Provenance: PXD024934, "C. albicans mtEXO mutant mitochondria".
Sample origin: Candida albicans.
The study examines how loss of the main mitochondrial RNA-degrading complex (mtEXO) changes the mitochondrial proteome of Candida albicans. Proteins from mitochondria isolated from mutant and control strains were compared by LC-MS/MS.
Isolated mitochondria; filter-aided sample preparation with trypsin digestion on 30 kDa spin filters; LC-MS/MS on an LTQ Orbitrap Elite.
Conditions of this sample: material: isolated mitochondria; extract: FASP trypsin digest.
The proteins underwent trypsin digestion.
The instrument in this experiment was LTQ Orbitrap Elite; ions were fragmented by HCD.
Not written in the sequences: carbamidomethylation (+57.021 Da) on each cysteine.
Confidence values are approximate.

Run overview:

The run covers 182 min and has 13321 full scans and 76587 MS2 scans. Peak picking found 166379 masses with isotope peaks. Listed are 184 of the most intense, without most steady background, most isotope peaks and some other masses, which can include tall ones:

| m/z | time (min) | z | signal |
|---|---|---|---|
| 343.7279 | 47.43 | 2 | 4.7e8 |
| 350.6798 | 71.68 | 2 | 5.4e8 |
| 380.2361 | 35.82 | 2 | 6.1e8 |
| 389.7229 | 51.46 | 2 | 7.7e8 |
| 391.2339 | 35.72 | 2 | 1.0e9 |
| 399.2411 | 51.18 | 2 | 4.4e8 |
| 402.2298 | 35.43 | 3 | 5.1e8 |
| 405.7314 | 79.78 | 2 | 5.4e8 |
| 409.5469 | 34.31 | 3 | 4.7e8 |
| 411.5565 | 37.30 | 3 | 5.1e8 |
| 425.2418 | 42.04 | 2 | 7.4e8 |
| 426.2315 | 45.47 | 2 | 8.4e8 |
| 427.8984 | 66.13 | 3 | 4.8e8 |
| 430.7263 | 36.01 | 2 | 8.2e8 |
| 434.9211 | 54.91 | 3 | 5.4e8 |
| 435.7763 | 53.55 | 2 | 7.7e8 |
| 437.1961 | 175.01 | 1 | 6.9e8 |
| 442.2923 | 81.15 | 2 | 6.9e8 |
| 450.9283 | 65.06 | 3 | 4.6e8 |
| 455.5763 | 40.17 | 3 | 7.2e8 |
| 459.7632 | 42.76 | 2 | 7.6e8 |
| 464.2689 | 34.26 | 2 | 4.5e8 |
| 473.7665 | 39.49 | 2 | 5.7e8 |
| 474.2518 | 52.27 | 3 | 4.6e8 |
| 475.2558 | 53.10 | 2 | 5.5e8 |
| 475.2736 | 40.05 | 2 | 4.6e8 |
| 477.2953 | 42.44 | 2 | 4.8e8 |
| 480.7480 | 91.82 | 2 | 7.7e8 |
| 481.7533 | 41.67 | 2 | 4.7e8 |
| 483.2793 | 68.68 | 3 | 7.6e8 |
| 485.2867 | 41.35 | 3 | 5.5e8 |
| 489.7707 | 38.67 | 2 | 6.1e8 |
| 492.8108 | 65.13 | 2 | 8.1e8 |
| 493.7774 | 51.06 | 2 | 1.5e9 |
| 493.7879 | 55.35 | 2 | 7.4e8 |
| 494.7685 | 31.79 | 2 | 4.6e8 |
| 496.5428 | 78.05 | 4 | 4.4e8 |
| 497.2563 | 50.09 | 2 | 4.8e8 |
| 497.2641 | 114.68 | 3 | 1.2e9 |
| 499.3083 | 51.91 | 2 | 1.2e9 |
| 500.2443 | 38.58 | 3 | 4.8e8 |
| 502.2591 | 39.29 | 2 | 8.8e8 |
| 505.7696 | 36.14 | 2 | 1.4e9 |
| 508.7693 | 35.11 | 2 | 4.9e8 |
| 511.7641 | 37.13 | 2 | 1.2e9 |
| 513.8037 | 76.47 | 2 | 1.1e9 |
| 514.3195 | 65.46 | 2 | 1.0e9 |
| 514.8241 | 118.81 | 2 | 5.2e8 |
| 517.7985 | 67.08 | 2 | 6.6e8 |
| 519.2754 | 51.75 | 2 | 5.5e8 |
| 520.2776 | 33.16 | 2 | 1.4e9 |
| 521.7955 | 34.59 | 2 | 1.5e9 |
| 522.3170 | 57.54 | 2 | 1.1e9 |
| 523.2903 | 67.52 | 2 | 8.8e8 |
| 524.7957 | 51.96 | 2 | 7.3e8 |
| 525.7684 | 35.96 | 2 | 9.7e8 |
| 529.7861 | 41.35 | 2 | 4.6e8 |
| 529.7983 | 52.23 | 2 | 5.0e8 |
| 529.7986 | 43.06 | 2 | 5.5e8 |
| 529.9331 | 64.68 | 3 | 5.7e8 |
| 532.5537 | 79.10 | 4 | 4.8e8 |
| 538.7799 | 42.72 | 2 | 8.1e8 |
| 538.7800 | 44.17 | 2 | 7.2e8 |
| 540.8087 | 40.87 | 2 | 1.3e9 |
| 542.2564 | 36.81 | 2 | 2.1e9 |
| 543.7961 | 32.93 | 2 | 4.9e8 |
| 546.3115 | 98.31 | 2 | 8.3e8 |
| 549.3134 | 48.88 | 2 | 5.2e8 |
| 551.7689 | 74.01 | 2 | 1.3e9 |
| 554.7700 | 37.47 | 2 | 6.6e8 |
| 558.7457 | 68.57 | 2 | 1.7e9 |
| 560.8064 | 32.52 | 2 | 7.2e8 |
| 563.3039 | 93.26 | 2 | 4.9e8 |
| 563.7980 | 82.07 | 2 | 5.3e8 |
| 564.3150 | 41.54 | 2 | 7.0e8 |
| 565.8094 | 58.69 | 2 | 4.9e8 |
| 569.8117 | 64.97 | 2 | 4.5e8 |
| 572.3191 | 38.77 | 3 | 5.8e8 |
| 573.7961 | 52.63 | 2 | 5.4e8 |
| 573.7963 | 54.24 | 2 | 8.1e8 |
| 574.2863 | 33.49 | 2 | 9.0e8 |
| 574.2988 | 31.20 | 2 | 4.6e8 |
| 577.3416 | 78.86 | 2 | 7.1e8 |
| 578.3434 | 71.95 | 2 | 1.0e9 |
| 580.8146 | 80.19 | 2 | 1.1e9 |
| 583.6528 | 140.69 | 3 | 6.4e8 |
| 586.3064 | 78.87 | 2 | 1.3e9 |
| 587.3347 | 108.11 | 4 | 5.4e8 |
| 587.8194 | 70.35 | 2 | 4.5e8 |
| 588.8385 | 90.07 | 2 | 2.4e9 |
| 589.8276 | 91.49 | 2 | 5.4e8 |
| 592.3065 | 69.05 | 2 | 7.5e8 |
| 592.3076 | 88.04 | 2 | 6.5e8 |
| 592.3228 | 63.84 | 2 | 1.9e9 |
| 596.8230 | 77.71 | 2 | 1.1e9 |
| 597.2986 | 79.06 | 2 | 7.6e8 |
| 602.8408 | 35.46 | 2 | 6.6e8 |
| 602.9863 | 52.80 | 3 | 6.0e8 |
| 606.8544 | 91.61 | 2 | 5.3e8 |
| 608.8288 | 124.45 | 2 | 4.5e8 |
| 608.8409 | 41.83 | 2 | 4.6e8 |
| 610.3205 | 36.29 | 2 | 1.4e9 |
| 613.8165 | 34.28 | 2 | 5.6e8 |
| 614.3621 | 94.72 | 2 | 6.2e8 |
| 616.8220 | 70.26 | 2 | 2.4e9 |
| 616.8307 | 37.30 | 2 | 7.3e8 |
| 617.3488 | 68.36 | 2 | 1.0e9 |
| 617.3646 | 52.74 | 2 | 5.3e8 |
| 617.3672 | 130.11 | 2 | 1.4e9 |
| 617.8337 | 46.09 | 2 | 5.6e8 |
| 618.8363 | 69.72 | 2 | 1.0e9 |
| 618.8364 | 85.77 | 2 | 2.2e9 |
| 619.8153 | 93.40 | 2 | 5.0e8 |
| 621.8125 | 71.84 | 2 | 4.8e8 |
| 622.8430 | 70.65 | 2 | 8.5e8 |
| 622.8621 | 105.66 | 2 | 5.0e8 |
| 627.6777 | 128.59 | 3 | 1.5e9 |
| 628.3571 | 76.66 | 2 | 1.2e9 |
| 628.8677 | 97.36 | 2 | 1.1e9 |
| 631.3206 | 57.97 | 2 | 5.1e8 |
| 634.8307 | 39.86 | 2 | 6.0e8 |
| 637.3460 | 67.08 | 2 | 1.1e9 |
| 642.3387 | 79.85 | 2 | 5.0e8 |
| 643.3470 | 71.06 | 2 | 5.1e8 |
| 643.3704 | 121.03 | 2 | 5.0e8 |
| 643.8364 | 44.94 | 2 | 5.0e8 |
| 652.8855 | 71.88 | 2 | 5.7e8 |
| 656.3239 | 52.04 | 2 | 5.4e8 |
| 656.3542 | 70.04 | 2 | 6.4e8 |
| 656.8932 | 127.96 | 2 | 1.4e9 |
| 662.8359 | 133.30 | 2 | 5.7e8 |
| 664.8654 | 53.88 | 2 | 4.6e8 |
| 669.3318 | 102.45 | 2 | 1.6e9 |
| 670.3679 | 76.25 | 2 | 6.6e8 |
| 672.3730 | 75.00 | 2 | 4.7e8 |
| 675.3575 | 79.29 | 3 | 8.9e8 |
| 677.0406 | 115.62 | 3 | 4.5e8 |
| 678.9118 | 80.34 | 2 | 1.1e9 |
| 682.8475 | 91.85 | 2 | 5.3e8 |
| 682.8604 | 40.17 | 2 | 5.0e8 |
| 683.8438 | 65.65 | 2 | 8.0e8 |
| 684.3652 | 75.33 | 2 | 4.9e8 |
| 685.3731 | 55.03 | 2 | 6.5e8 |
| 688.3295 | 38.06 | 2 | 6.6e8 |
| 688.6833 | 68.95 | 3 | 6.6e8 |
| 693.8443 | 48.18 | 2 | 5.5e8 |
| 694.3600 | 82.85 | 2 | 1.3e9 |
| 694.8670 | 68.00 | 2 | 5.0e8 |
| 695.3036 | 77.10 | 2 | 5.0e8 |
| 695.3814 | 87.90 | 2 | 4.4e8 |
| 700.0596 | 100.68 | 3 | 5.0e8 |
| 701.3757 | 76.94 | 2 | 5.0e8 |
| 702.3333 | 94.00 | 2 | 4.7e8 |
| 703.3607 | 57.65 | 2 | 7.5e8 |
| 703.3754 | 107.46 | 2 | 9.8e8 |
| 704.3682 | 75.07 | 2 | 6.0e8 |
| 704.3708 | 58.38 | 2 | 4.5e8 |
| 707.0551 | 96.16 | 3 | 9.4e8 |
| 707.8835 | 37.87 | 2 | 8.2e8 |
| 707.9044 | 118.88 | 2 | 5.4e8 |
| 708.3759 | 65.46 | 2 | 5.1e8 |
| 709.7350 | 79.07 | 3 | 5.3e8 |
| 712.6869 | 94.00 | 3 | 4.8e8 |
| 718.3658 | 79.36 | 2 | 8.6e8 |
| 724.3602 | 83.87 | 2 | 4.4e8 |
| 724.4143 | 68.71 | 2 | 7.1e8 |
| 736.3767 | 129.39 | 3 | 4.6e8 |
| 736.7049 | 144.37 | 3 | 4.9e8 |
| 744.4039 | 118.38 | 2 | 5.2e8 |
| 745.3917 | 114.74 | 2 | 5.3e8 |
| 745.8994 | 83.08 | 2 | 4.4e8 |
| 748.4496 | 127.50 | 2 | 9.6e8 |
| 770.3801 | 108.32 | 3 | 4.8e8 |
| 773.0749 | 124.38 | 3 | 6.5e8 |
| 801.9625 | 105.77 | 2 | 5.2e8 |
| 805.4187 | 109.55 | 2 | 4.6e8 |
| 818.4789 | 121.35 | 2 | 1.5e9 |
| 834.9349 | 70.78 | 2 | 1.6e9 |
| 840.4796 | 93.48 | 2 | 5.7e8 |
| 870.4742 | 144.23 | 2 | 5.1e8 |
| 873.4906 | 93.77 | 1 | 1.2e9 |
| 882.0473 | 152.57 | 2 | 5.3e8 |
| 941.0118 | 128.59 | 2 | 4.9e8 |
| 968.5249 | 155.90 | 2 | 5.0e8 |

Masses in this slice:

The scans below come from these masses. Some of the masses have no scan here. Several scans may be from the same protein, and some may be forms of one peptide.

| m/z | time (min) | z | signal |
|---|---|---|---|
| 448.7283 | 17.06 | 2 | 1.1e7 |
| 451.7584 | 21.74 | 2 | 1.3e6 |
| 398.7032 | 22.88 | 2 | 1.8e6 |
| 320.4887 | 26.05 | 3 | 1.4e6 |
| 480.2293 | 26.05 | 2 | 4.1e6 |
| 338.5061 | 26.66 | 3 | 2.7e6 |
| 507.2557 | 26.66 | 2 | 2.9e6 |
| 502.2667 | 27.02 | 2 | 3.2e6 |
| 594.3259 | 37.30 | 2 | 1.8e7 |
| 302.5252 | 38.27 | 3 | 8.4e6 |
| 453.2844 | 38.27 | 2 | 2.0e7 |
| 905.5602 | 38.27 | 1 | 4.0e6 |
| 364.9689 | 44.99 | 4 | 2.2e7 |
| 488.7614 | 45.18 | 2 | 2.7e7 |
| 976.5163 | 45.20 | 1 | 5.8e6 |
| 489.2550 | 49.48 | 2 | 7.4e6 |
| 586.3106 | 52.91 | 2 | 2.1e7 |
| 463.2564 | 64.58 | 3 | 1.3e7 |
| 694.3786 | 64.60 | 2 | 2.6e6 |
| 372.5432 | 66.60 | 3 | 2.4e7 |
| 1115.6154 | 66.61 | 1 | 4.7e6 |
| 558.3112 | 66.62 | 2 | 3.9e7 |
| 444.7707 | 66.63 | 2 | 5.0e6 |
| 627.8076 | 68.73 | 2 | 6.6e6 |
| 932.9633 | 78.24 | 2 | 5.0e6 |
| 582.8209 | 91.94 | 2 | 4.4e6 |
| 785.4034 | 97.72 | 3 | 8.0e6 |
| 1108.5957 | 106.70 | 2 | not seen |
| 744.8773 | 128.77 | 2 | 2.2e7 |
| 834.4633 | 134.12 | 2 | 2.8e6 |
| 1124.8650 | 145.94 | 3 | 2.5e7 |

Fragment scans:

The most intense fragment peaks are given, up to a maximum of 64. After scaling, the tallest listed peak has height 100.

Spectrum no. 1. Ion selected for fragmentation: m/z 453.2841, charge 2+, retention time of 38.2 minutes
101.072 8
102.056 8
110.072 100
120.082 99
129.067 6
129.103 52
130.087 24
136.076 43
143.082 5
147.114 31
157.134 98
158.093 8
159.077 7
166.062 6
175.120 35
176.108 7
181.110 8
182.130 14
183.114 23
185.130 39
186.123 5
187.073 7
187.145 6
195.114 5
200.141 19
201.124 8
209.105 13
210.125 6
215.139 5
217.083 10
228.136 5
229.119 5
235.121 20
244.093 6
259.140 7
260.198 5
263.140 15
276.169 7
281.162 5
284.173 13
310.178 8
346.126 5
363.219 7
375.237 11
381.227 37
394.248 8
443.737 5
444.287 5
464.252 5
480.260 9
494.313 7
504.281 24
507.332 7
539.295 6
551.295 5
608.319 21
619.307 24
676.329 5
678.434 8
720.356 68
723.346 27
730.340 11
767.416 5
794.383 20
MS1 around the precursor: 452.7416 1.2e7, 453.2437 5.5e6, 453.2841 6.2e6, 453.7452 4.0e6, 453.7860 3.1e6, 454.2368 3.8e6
Candidate sequences:
- QVALIPHK 99%
Fragment assignments: a1 (101.07), imm. H (110.07), y1-H2O (129.10), y1-NH3 (130.09), y1 (147.11), a2 (200.14), b2-H2O (210.13), b2 (228.14), b3-H2O (281.16), y2 (284.17), y3-H2O (363.22), y3 (381.23), b4-H2O (394.25), y4 (494.31), b5-H2O (507.33), y6 (678.43)

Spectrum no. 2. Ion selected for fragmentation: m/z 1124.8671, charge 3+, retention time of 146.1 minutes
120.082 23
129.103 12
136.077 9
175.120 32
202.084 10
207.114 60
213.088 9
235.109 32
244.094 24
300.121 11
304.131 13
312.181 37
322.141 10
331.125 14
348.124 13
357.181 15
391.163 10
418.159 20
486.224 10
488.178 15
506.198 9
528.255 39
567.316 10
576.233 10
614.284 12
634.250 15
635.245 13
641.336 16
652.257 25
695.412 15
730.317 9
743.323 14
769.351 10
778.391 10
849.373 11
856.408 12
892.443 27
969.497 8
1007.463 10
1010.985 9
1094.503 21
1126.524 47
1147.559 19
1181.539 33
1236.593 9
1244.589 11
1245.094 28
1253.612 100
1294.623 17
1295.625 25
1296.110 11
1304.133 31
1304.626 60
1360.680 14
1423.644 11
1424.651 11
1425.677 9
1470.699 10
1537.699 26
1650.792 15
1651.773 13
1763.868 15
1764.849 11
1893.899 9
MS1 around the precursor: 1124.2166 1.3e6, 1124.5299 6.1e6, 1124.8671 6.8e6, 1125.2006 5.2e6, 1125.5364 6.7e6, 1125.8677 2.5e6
Candidate sequences:
- SFSSNELTPDSSVQELINELSSDNHISEHR isolated at M+1 99%
Fragment assignments: imm. F (120.08), y1 (175.12), internal SN (202.08), a2 (207.11), internal PD (213.09), b2 (235.11), internal NE (244.09), internal PDS (300.12), b3-H2O (304.13), y2 (312.18), b3 (322.14), internal SNE (331.13), internal NEL (357.18), b4-H2O (391.16), internal SSNE (418.16), internal PDSSV (486.22), y4 (528.26), internal PDSSVQ (614.28), b6-H2O (634.25), y5 (641.34), b6 (652.26), y13++ (769.35), y6 (778.39), b8-NH3 (849.37), y7 (892.44), y8 (1007.46), y17++ (1010.99), y9 (1094.50), y20++ (1147.56), y10 (1181.54), y22-H2O++ (1244.59), y22-NH3++ (1245.09), y22++ (1253.61), y11 (1294.62), y23-NH3++ (1295.63), y23++ (1304.13), y23++ 13C (1304.63), y24++ (1360.68), y12 (1423.64), y12 13C (1424.65), y13 (1537.70), y14 (1650.79), y15 (1763.87)

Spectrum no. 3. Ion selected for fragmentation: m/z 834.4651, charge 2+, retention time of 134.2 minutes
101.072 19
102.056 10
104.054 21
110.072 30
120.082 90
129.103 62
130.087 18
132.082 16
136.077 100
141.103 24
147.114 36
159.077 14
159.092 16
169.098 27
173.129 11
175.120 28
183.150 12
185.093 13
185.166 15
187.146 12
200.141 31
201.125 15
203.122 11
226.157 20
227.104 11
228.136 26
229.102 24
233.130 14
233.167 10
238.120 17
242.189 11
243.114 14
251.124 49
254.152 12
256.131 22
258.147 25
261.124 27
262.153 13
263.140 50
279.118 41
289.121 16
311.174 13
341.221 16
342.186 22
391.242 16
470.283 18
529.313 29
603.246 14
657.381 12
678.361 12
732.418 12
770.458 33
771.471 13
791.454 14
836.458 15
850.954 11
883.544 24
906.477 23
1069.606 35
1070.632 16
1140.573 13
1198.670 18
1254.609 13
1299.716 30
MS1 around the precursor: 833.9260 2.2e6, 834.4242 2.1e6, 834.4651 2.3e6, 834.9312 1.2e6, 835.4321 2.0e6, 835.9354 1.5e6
Candidate sequences:
- APSITEWILQPAVSR 99%
Fragment assignments: imm. Q (101.07), imm. E (102.06), a2 (141.10), imm. W (159.09), b2 (169.10), y1 (175.12), a3 (228.14), b3-H2O (238.12), b3 (256.13), internal AVS (258.15), y2 (262.15), y5 (529.31), y7 (770.46), y8 (883.54), y10 (1198.67), y11 (1299.72)

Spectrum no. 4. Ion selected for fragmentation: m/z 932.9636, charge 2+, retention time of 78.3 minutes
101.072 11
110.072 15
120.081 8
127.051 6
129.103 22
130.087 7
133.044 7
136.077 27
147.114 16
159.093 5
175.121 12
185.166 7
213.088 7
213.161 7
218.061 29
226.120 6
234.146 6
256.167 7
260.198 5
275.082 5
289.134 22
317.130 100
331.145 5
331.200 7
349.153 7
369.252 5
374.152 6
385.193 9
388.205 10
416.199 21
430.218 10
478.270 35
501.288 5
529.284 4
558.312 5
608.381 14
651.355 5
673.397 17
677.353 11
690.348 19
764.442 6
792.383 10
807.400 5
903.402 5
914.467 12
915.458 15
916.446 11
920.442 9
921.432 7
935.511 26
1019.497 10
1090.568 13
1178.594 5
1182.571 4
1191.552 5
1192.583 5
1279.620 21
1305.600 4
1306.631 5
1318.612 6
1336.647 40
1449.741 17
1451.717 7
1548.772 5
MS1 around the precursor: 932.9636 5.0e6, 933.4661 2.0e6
Candidate sequences:
- CGVVLGPYVQDSNTEVK 99%
Fragment assignments: imm. Q (101.07), y1-H2O (129.10), y1-NH3 (130.09), a1 (133.04), imm. Y (136.08), y1 (147.11), internal VL-CO (185.17), internal VL (213.16), b2 (218.06), internal GVV (256.17), a3 (289.13), b3 (317.13), internal GVVL (369.25), a4 (388.21), b4 (416.20), a5 (501.29), b5 (529.28), y6 (677.35), y7 (792.38), y8-NH3 (903.40), y8 (920.44), y9 (1019.50), y10 (1182.57), y11 (1279.62), y12 (1336.65), y13 (1449.74)

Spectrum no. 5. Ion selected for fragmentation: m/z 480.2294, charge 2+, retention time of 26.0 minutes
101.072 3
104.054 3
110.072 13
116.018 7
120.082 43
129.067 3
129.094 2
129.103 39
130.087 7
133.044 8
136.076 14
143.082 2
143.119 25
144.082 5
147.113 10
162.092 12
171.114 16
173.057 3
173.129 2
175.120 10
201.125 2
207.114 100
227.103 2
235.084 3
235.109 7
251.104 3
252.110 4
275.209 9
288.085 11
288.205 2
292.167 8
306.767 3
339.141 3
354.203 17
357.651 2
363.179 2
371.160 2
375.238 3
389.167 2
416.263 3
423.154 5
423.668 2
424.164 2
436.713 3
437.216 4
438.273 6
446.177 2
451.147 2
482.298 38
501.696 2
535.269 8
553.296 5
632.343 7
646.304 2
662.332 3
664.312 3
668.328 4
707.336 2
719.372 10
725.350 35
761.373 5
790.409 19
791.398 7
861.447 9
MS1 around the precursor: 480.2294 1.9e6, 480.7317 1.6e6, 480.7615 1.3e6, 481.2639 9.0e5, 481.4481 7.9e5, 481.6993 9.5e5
Candidate sequences:
- SFGDDYKK 99%
Fragment assignments: imm. F (120.08), y1-H2O (129.10), y1-NH3 (130.09), imm. Y (136.08), y1 (147.11), internal GD (173.06), a2 (207.11), b2 (235.11), y2 (275.21), internal GDD (288.09), internal YK (292.17), y6++ (363.18), y7++ (436.71), y3 (438.27), internal GDDY (451.15), y4 (553.30), y5 (668.33), y6-H2O (707.34), y6 (725.35)
Looks chimeric with: VAASSEQLR/2 at m/z 480.76, with b2 (171.11), y1 (175.12), y2 (288.21), y3 (416.26), y5 (632.34), y6 (719.37), y7 (790.41), y8 (861.45)

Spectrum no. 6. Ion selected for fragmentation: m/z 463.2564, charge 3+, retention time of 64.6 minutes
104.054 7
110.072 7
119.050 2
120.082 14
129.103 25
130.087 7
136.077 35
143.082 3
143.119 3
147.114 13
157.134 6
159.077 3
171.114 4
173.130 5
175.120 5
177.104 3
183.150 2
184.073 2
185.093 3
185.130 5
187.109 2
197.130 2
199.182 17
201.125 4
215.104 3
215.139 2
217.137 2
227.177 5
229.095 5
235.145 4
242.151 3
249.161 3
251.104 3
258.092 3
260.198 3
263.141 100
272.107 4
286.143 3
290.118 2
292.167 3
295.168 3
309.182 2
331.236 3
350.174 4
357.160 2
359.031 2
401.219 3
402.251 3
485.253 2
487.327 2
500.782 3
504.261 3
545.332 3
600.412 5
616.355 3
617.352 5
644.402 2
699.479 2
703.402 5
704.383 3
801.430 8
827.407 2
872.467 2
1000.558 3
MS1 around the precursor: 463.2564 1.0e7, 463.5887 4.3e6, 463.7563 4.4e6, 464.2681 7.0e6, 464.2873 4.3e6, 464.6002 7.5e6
Candidate sequences:
- IIASMAPSIYGHK 90%
Fragment assignments: imm. M (104.05), imm. H (110.07), y1-H2O (129.10), y1-NH3 (130.09), imm. Y (136.08), y1 (147.11), a2 (199.18), b2 (227.18), internal ASM-H2O (272.11), internal ASM (290.12), y7++ (401.22), y4 (504.26), y6 (704.38), y7 (801.43), y8 (872.47)

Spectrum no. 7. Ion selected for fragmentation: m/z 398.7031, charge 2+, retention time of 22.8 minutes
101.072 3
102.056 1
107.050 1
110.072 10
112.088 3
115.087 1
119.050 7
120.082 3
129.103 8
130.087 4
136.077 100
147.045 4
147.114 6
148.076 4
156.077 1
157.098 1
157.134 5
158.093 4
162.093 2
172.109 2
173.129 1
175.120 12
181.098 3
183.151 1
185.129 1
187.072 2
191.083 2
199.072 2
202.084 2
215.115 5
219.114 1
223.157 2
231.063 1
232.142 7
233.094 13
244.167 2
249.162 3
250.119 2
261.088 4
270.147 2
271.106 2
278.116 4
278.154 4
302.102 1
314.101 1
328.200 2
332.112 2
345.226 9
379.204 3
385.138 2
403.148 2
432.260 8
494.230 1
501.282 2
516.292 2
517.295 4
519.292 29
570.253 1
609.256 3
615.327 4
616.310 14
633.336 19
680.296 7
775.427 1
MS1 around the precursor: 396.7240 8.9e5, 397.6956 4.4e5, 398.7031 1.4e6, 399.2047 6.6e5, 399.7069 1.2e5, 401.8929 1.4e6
Candidate sequences:
- YNSSIGR 99%
Fragment assignments: imm. R-NH3 (112.09), imm. Y (136.08), y1-NH3 (158.09), y1 (175.12), internal NS (202.08), y2-NH3 (215.12), y2 (232.14), a2 (250.12), b2-NH3 (261.09), b2 (278.12), y3-NH3 (328.20), y3 (345.23), y4 (432.26), y5-H2O (501.28), y5 (519.29), y6-H2O (615.33), y6-NH3 (616.31), y6 (633.34)

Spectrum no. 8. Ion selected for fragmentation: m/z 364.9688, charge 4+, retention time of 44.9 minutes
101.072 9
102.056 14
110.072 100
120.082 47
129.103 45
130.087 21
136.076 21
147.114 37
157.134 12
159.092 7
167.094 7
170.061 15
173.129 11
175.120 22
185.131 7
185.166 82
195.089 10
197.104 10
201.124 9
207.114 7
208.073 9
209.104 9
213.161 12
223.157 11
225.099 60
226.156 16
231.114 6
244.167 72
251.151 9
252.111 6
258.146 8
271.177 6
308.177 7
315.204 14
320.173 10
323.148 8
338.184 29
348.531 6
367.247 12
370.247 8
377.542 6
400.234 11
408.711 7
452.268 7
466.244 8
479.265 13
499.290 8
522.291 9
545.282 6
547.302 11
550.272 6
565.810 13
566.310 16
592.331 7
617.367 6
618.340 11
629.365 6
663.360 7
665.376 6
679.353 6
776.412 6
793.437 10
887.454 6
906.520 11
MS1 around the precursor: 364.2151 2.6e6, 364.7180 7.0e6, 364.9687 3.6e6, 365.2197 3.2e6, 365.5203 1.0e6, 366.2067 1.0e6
Candidate sequences:
- LVISHIQVNHAPK isolated at M+1 99%
Fragment assignments: imm. Q (101.07), imm. H (110.07), y1-H2O (129.10), y1-NH3 (130.09), y1 (147.11), internal IS-CO (173.13), a2 (185.17), internal SH-CO (197.10), internal IS (201.12), internal HA (209.10), b2 (213.16), internal HI-CO (223.16), internal SH (225.10), y2-H2O (226.16), y2 (244.17), internal HI (251.15), internal NH (252.11), y3 (315.20), internal ISH-H2O (320.17), internal NHA (323.15), internal ISH (338.18), y9+++ (348.53), y10+++ (377.54), y4 (452.27), internal SHIQ (466.24), y9++ (522.29), y10++ (565.81), y5 (566.31), y6 (665.38), y7-NH3 (776.41), y7 (793.44), y8 (906.52)

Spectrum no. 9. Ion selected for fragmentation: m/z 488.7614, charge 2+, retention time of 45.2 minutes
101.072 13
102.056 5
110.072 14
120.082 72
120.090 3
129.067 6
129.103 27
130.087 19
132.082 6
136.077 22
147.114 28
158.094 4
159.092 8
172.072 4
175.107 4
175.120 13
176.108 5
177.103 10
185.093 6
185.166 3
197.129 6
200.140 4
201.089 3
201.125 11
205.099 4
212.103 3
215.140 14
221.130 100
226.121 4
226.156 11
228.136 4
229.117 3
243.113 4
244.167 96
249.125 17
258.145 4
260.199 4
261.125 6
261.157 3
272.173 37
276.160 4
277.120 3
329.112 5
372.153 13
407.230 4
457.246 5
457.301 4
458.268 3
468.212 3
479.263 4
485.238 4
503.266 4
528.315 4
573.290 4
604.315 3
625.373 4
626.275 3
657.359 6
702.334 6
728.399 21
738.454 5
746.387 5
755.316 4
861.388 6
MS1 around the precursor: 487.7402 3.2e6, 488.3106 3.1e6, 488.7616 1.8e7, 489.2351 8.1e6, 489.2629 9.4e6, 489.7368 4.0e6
Candidate sequences:
- TFAENGIPK 99%
Fragment assignments: imm. E (102.06), imm. F (120.08), y1-H2O (129.10), y1-NH3 (130.09), y1 (147.11), internal NG (172.07), internal AE (201.09), a2 (221.13), y2-H2O (226.16), y2 (244.17), b2 (249.13), internal AENG (372.15), y5 (528.32), y6 (657.36), y7 (728.40)

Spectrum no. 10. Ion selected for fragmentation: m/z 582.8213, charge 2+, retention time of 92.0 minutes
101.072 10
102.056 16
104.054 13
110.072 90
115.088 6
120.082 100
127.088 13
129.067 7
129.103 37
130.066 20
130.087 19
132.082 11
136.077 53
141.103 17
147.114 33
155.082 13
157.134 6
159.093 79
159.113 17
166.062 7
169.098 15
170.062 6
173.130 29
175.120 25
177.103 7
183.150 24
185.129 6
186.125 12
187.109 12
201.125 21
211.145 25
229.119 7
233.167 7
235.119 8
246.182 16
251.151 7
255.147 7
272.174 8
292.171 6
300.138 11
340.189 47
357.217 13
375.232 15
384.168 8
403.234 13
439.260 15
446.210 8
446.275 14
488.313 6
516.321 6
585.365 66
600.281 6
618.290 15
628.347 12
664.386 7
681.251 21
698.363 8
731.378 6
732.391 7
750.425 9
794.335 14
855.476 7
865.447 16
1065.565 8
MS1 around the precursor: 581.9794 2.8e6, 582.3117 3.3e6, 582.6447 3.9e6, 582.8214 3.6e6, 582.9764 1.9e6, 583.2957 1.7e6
Candidate sequences:
- VSIDSFIGAQK 99%
Fragment assignments: imm. Q (101.07), imm. F (120.08), y1-H2O (129.10), y1-NH3 (130.09), y1 (147.11), a2 (159.11), b2-H2O (169.10), b2 (187.11), y4 (403.23), y5 (516.32), y7 (750.43), y8 (865.45), y10 (1065.57)

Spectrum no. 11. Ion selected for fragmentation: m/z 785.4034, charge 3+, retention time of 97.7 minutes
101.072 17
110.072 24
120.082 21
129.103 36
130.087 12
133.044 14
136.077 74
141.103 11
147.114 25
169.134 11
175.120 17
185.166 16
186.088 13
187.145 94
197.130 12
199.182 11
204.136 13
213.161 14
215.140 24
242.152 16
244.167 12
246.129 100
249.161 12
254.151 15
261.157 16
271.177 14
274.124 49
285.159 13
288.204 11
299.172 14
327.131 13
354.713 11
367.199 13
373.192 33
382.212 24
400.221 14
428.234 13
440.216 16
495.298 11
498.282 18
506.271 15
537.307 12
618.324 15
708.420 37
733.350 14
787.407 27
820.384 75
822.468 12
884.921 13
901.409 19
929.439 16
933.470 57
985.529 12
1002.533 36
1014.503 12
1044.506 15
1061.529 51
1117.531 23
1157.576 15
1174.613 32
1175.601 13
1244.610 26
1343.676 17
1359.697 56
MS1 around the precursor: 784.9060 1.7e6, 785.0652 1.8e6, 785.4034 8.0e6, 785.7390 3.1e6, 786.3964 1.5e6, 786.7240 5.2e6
Candidate sequences:
- CIVIVGPCSIHDPPQALEYGK isolated at M+1 90%
Fragment assignments: imm. Q (101.07), imm. H (110.07), y1-H2O (129.10), y1-NH3 (130.09), a1 (133.04), imm. Y (136.08), y1 (147.11), y2 (204.14), a2 (246.13), internal VGP (254.15), b2 (274.12), y3 (367.20), b3 (373.19), y16++ (884.92), y9 (1002.53)

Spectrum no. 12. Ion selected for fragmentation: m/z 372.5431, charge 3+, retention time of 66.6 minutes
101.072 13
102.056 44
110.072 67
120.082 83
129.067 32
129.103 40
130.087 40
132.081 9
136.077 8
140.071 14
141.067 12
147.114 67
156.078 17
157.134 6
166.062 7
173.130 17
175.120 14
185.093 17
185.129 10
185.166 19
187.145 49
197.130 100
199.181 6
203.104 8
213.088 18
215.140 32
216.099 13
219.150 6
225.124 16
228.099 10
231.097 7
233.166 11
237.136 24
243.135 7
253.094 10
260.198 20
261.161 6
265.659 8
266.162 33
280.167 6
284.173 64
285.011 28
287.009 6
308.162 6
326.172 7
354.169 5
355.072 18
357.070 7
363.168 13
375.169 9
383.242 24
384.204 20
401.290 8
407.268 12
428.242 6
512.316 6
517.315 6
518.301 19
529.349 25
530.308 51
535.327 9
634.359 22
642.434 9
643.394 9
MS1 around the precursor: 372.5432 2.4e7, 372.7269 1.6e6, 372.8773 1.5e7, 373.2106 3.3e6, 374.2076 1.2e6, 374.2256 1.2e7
Candidate sequences:
- ELETIFVHK 99%
Fragment assignments: a1 (102.06), imm. H (110.07), imm. F (120.08), y1-H2O (129.10), y1-NH3 (130.09), y1 (147.11), a2 (215.14), b2-H2O (225.12), b2 (243.14), y4++ (265.66), y2-H2O (266.16), y2 (284.17), b3-H2O (354.17), y3 (383.24), internal FVH (384.20), y7-H2O++ (428.24), y4 (530.31), y5 (643.39)

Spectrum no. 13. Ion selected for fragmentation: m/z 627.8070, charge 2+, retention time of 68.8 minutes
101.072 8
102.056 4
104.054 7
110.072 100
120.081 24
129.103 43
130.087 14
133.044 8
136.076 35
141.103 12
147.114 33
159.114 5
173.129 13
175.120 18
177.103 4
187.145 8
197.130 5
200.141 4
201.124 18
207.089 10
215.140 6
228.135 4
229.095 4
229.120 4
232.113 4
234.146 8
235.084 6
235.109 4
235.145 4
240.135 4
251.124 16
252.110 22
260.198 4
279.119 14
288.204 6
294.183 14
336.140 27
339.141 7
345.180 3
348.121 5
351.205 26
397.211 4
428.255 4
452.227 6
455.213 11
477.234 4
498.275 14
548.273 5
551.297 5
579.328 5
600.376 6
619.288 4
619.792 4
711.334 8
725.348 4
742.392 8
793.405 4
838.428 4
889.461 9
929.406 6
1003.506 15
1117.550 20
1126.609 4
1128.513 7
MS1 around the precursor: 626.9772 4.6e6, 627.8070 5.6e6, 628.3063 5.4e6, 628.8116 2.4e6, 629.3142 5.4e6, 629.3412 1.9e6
Candidate sequences:
- HNNFYSAFVR 99%
Fragment assignments: imm. H (110.07), imm. F (120.08), imm. Y (136.08), y1 (175.12), b2-NH3 (235.08), b2 (252.11), y5 (579.33), precursor-NH3++ (619.29), precursor-NH3++ 13C (619.79), y6 (742.39), y7 (889.46), y8 (1003.51), y9 (1117.55)

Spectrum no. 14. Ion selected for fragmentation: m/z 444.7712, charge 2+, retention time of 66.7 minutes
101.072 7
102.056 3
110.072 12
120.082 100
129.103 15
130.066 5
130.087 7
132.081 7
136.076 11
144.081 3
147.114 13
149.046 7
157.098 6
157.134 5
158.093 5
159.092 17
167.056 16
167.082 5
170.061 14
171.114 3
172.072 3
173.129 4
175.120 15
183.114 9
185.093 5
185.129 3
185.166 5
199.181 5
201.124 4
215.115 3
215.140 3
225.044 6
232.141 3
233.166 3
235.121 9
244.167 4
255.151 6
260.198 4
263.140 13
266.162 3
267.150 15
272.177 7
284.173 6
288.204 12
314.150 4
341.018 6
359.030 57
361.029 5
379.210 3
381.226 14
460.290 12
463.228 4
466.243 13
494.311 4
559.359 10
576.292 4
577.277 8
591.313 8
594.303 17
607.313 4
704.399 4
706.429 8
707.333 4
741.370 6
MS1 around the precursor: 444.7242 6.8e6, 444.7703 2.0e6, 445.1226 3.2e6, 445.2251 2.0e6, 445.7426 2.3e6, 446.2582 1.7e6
Against scan 1, the neutral mass is about 17.03 Da lighter. Shared peaks include that scan's y1, y2, y3 and y4.
Candidate sequences:
- (pyro)-QVALIPHK 90%
Fragment assignments: imm. Q (101.07), imm. H (110.07), y1-H2O (129.10), y1-NH3 (130.09), y1 (147.11), a2 (183.11), y2-H2O (266.16), y2-NH3 (267.15), y2 (284.17), y3 (381.23), y4 (494.31)

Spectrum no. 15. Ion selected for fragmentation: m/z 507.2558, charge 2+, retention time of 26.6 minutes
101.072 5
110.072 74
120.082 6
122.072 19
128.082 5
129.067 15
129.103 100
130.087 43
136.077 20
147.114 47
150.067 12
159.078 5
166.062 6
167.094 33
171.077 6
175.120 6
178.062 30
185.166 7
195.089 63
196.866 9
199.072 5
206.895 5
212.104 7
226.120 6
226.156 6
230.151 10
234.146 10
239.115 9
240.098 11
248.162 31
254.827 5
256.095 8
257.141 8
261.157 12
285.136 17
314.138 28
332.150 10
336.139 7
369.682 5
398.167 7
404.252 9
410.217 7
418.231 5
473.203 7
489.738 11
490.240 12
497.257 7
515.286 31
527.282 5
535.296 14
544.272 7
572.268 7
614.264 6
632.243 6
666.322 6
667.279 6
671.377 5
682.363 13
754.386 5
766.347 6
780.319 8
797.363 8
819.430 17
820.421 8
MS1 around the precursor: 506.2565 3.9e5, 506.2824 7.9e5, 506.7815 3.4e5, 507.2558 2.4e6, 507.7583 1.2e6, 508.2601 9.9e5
Candidate sequences:
- GHHFMGVTK 99%
Fragment assignments: imm. H (110.07), imm. F (120.08), y1-H2O (129.10), y1-NH3 (130.09), y1 (147.11), a2 (167.09), b2 (195.09), y2-H2O (230.15), y2 (248.16), internal HF-CO (257.14), internal HF (285.14), b3-H2O (314.14), b3 (332.15), internal FMG (336.14), y4 (404.25), y7++ (410.22), internal HFMG (473.20), y5 (535.30), b6 (667.28), y6 (682.36), b7 (766.35), y7 (819.43)

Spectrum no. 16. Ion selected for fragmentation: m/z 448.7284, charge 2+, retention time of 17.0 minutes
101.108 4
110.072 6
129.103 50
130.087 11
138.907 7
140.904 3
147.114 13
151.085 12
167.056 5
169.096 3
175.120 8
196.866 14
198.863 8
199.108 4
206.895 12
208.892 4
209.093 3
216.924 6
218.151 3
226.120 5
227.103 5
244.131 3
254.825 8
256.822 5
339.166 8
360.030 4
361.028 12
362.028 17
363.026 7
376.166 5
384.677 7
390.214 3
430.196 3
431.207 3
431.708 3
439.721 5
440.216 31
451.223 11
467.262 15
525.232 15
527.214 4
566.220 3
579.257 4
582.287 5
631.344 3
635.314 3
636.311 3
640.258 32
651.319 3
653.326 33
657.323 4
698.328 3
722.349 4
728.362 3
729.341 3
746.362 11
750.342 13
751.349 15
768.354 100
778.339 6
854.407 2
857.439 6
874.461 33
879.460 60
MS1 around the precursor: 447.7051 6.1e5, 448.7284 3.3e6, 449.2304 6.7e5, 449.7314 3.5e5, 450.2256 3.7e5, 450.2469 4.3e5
Candidate sequences:
- KGTNYDAK 70%
Fragment assignments: a1 (101.11), y1-H2O (129.10), y1-NH3 (130.09), y1 (147.11), b2-NH3 (169.10), y2 (218.15), y7-NH3++ (376.17), y7++ (384.68), precursor-H2O++ (439.72), precursor-NH3++ (440.22), a7 (722.35), b7 (750.34), y7 (768.35)

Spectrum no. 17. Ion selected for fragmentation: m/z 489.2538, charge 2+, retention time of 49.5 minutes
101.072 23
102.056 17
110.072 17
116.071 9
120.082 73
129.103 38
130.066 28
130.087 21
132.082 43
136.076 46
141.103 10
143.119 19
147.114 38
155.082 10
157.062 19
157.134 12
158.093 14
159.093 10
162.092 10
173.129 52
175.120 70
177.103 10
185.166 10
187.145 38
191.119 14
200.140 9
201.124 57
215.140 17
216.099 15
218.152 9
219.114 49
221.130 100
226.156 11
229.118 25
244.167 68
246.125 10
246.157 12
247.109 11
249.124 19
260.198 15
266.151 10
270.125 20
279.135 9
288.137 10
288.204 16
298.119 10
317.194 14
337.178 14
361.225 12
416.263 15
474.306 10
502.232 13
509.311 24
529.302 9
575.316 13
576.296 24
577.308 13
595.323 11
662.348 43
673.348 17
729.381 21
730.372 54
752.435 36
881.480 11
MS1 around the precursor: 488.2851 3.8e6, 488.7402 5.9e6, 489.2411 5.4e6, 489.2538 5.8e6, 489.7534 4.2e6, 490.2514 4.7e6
Relative to scan 9, this peptide measures about 0.98 Da heavier. The peaks in common include that scan's b2, y1 and y2. Shifted by that mass: that scan's y5 to 529.30, y7 to 729.38.
Candidate sequences:
- TFAEN(deam)GIPK 65%
Fragment assignments: imm. E (102.06), imm. F (120.08), y1-H2O (129.10), y1-NH3 (130.09), y1 (147.11), a2 (221.13), y2-H2O (226.16), y2 (244.17), b2 (249.12), y5 (529.30), y7 (729.38)

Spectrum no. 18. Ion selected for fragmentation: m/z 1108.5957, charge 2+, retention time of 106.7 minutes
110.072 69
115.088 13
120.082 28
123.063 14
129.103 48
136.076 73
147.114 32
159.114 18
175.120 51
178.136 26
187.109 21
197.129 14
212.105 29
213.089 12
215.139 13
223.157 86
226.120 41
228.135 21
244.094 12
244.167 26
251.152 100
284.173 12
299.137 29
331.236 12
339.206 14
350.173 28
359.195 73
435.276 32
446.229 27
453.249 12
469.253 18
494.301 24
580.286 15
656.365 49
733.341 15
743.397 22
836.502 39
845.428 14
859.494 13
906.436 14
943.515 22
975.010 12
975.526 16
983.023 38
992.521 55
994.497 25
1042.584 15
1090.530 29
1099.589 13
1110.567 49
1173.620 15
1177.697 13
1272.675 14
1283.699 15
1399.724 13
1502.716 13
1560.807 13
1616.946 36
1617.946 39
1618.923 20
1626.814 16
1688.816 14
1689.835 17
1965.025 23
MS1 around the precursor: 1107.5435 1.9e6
Candidate sequences:
- HLPQLNNDQIVSLSPLSPDK isolated at M+1 99%
Fragment assignments: imm. H (110.07), y1-H2O (129.10), y1 (147.11), a2 (223.16), b2 (251.15), internal LPQ (339.21), y3 (359.20), y4 (446.23), internal PQLN (453.25), y6 (656.37), y7 (743.40), y9 (943.52), y18++ (983.02), y10 (1042.58), precursor-NH3++ (1099.59), b11 (1272.68), y18 (1965.03)

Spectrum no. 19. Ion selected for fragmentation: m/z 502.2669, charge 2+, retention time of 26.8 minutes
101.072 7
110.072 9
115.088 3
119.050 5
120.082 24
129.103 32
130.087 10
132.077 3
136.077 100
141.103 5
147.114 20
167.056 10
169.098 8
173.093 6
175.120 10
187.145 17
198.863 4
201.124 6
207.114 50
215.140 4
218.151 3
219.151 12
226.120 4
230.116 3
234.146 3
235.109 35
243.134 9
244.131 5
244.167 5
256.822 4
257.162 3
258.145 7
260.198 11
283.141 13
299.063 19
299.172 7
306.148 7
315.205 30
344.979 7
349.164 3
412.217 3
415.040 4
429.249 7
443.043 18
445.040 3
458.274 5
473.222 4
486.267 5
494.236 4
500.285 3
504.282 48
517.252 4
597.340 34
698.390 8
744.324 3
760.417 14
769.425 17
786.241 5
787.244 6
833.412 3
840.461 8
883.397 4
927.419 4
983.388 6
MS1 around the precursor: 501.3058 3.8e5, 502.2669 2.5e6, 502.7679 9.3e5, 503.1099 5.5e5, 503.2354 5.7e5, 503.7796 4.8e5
Candidate sequences:
- YAATPANPAK 99%
Fragment assignments: y1-H2O (129.10), y1-NH3 (130.09), imm. Y (136.08), internal PA-CO (141.10), y1 (147.11), internal PA (169.10), internal AT (173.09), y2-NH3 (201.12), a2 (207.11), y2 (218.15), internal AAT-H2O (226.12), b2 (235.11), internal AAT (244.13), internal PAN (283.14), y6++ (299.17), b3 (306.15), y3 (315.21), y4-NH3 (412.22), y4 (429.25), y5 (500.29), y6 (597.34), y7 (698.39), y8 (769.43), y9 (840.46)

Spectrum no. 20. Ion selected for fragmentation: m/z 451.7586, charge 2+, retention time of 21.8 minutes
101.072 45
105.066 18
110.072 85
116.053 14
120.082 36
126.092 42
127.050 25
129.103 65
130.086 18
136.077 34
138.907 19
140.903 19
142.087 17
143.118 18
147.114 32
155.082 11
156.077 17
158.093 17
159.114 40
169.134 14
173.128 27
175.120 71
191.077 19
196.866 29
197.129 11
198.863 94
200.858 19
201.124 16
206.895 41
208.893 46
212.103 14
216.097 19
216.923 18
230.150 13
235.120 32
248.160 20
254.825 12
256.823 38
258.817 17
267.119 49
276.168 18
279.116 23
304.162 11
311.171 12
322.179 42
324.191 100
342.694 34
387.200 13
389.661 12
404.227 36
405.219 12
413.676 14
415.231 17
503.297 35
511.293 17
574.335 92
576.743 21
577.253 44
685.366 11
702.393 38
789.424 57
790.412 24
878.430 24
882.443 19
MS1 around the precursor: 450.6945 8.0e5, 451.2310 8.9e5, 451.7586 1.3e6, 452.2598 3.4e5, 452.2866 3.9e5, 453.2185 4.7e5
Candidate sequences:
- LSQAVQTR 99%
Fragment assignments: imm. Q (101.07), y1-NH3 (158.09), a2 (173.13), y1 (175.12), b2 (201.12), y2 (276.17), b3-H2O (311.17), y6-H2O++ (342.69), y3-NH3 (387.20), y3 (404.23), y4 (503.30), y5 (574.34), y6-NH3 (685.37), y6 (702.39), y7 (789.42)

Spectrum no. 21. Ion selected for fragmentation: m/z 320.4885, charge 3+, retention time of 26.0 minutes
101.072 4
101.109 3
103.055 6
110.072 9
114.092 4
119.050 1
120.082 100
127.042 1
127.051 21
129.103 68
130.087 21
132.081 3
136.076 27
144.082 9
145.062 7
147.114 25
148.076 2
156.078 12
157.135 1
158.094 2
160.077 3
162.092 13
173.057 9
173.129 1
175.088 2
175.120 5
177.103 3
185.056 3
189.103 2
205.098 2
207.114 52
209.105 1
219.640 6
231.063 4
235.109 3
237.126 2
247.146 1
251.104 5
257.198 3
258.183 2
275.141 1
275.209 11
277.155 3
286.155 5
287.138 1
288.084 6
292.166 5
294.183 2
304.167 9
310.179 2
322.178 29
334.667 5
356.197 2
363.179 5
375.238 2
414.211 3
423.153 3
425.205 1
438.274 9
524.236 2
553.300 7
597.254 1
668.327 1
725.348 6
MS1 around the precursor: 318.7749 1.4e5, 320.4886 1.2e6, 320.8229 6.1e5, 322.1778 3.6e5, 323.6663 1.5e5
The same neutral mass as scan 5, in a different charge state and at about the same time. Recurring here: scan 5's b2, y1, y2, y3, y4, y5, y6 and y6++.
Candidate sequences:
- SFGDDYKK 99%
Fragment assignments: imm. K (101.11), imm. F (120.08), y1-H2O (129.10), y1-NH3 (130.09), imm. Y (136.08), internal GD-CO (145.06), y1 (147.11), internal GD (173.06), internal FG-CO (177.10), internal FG (205.10), a2 (207.11), y3++ (219.64), internal DD (231.06), b2 (235.11), y2-H2O (257.20), y2-NH3 (258.18), y2 (275.21), y4++ (277.16), internal GDD (288.08), internal YK (292.17), y5++ (334.67), y6++ (363.18), y3 (438.27), y4 (553.30), y5 (668.33), y6 (725.35)

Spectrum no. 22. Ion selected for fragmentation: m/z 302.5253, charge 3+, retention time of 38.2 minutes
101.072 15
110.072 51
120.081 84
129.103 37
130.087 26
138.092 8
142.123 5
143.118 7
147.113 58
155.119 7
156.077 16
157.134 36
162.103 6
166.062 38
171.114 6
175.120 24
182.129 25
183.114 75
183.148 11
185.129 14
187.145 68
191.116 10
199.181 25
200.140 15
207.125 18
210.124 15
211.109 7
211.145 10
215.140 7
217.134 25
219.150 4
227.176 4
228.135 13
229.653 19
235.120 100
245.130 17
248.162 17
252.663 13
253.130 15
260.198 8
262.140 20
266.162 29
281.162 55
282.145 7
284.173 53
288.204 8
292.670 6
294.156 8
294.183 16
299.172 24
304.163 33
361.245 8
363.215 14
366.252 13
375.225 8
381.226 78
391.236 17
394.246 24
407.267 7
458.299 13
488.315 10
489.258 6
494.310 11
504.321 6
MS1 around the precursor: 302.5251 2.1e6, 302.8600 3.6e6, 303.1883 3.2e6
The same neutral mass as scan 1, in a different charge state and at about the same time. Shared peaks include that scan's b2, y1, y2, y3 and y4.
Candidate sequences:
- QVALIPHK 99%
Fragment assignments: a1 (101.07), imm. H (110.07), y1-H2O (129.10), y1-NH3 (130.09), y1 (147.11), y3++ (191.12), a2 (200.14), b2-H2O (210.12), b2-NH3 (211.11), b2 (228.14), y2-H2O (266.16), b3-H2O (281.16), b3-NH3 (282.15), y2 (284.17), b3 (299.17), y3-H2O (363.22), y3 (381.23), b4-H2O (394.25), y4 (494.31)

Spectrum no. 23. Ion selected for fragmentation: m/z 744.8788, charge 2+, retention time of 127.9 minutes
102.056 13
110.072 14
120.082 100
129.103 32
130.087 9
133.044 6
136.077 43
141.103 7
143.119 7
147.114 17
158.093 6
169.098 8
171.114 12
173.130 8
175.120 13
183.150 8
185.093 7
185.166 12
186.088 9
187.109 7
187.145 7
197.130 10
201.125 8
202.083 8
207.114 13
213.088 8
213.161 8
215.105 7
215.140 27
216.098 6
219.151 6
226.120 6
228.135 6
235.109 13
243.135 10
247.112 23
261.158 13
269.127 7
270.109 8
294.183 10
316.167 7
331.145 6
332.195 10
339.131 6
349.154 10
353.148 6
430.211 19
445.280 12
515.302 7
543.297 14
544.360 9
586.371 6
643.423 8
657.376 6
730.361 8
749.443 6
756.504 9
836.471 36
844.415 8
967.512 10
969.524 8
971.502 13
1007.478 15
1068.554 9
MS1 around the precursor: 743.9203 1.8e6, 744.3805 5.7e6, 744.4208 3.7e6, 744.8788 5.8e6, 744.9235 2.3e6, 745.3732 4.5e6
Candidate sequences:
- FSNATMPAFNIFK isolated at M+1 99%
Fragment assignments: imm. F (120.08), y1-H2O (129.10), y1-NH3 (130.09), y1 (147.11), a2 (207.11), b2 (235.11), y2 (294.18), internal PAF (316.17), b3-H2O (331.15), b3 (349.15), internal PAFN (430.21), internal PAFNI (543.30), y7 (836.47), y8 (967.51), y9 (1068.55)

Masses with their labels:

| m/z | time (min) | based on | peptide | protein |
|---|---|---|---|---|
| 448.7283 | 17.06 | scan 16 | KGTNYDAK (uncertain) | a variant or close relative of ARO4, if the peptide is right |
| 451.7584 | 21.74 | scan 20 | LSQAVQTR | ARO4 |
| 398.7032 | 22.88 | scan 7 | YNSSIGR | RPL17B |
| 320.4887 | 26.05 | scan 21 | SFGDDYKK | TSC13 |
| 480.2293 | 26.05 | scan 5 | SFGDDYKK | TSC13 |
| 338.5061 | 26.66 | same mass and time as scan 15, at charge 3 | GHHFMGVTK | ARO4 |
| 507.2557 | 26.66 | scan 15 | GHHFMGVTK | ARO4 |
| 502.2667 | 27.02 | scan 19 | YAATPANPAK | RPL17B |
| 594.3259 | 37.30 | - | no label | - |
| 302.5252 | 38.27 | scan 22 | QVALIPHK | TSC13 |
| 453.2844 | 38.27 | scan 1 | QVALIPHK | TSC13 |
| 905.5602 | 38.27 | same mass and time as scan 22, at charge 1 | QVALIPHK | TSC13 |
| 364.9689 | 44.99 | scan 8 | LVISHIQVNHAPK isolated at M+1 | RPL17B |
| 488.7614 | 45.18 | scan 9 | TFAENGIPK | TSC13 |
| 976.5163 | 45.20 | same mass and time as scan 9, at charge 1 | TFAENGIPK | TSC13 |
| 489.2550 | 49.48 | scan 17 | TFAEN(deam)GIPK (uncertain) | TSC13, if the peptide is right |
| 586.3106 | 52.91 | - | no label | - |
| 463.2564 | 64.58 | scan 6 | IIASMAPSIYGHK | MCM2 |
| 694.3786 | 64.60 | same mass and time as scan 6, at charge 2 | IIASMAPSIYGHK | MCM2 |
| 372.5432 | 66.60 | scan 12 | ELETIFVHK | TSC13 |
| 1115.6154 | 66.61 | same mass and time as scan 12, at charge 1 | ELETIFVHK | TSC13 |
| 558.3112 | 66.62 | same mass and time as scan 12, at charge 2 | ELETIFVHK | TSC13 |
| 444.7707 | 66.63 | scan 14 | (pyro)-QVALIPHK | TSC13 |
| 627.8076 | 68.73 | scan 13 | HNNFYSAFVR | PEX4 |
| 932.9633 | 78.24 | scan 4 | CGVVLGPYVQDSNTEVK | MCM2 |
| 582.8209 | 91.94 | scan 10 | VSIDSFIGAQK | MCM2 |
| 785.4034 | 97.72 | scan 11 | CIVIVGPCSIHDPPQALEYGK isolated at M+1 | ARO4 |
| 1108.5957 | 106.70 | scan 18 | HLPQLNNDQIVSLSPLSPDK isolated at M+1 | PEX4 |
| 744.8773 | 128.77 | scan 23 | FSNATMPAFNIFK isolated at M+1 | TSC13 |
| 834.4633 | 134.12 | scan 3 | APSITEWILQPAVSR | MCM2 |
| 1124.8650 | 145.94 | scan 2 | SFSSNELTPDSSVQELINELSSDNHISEHR isolated at M+1 | TSC13 |

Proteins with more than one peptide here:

- Scans 1, 2, 5, 9, 12, 14, 21, 22 and 23: 6 peptides of very-long-chain enoyl-CoA reductase (TSC13, A0A1D8PCD8). These scans cover residues 15-44, 55-71, 140-161 and 294-301 of its 312 residues. Scan 17 may belong here too.
- Scans 3, 4, 6 and 10: 4 peptides of DNA replication licensing factor MCM2 (MCM2, Q5A034). These scans cover residues 223-237, 376-392, 527-539 and 877-887 of its 903 residues.
- Scans 7, 8 and 19: 3 peptides of Large ribosomal subunit protein uL22 (RPL17B, Q59TE0). These scans cover residues 4-13, 63-69 and 112-124 of its 185 residues.
- Scans 11, 15 and 20: 3 peptides of Phospho-2-dehydro-3-deoxyheptonate aldolase, tyrosine-inhibited (ARO4, P79023). These scans cover residues 59-79, 212-220 and 353-360 of its 370 residues. Scan 16 may belong here too.
- Scans 13 and 18: 2 peptides of Ubiquitin-conjugating enzyme E2-21 kDa (PEX4, A0A1D8PP96). These scans cover residues 16-35 and 157-166 of its 174 residues.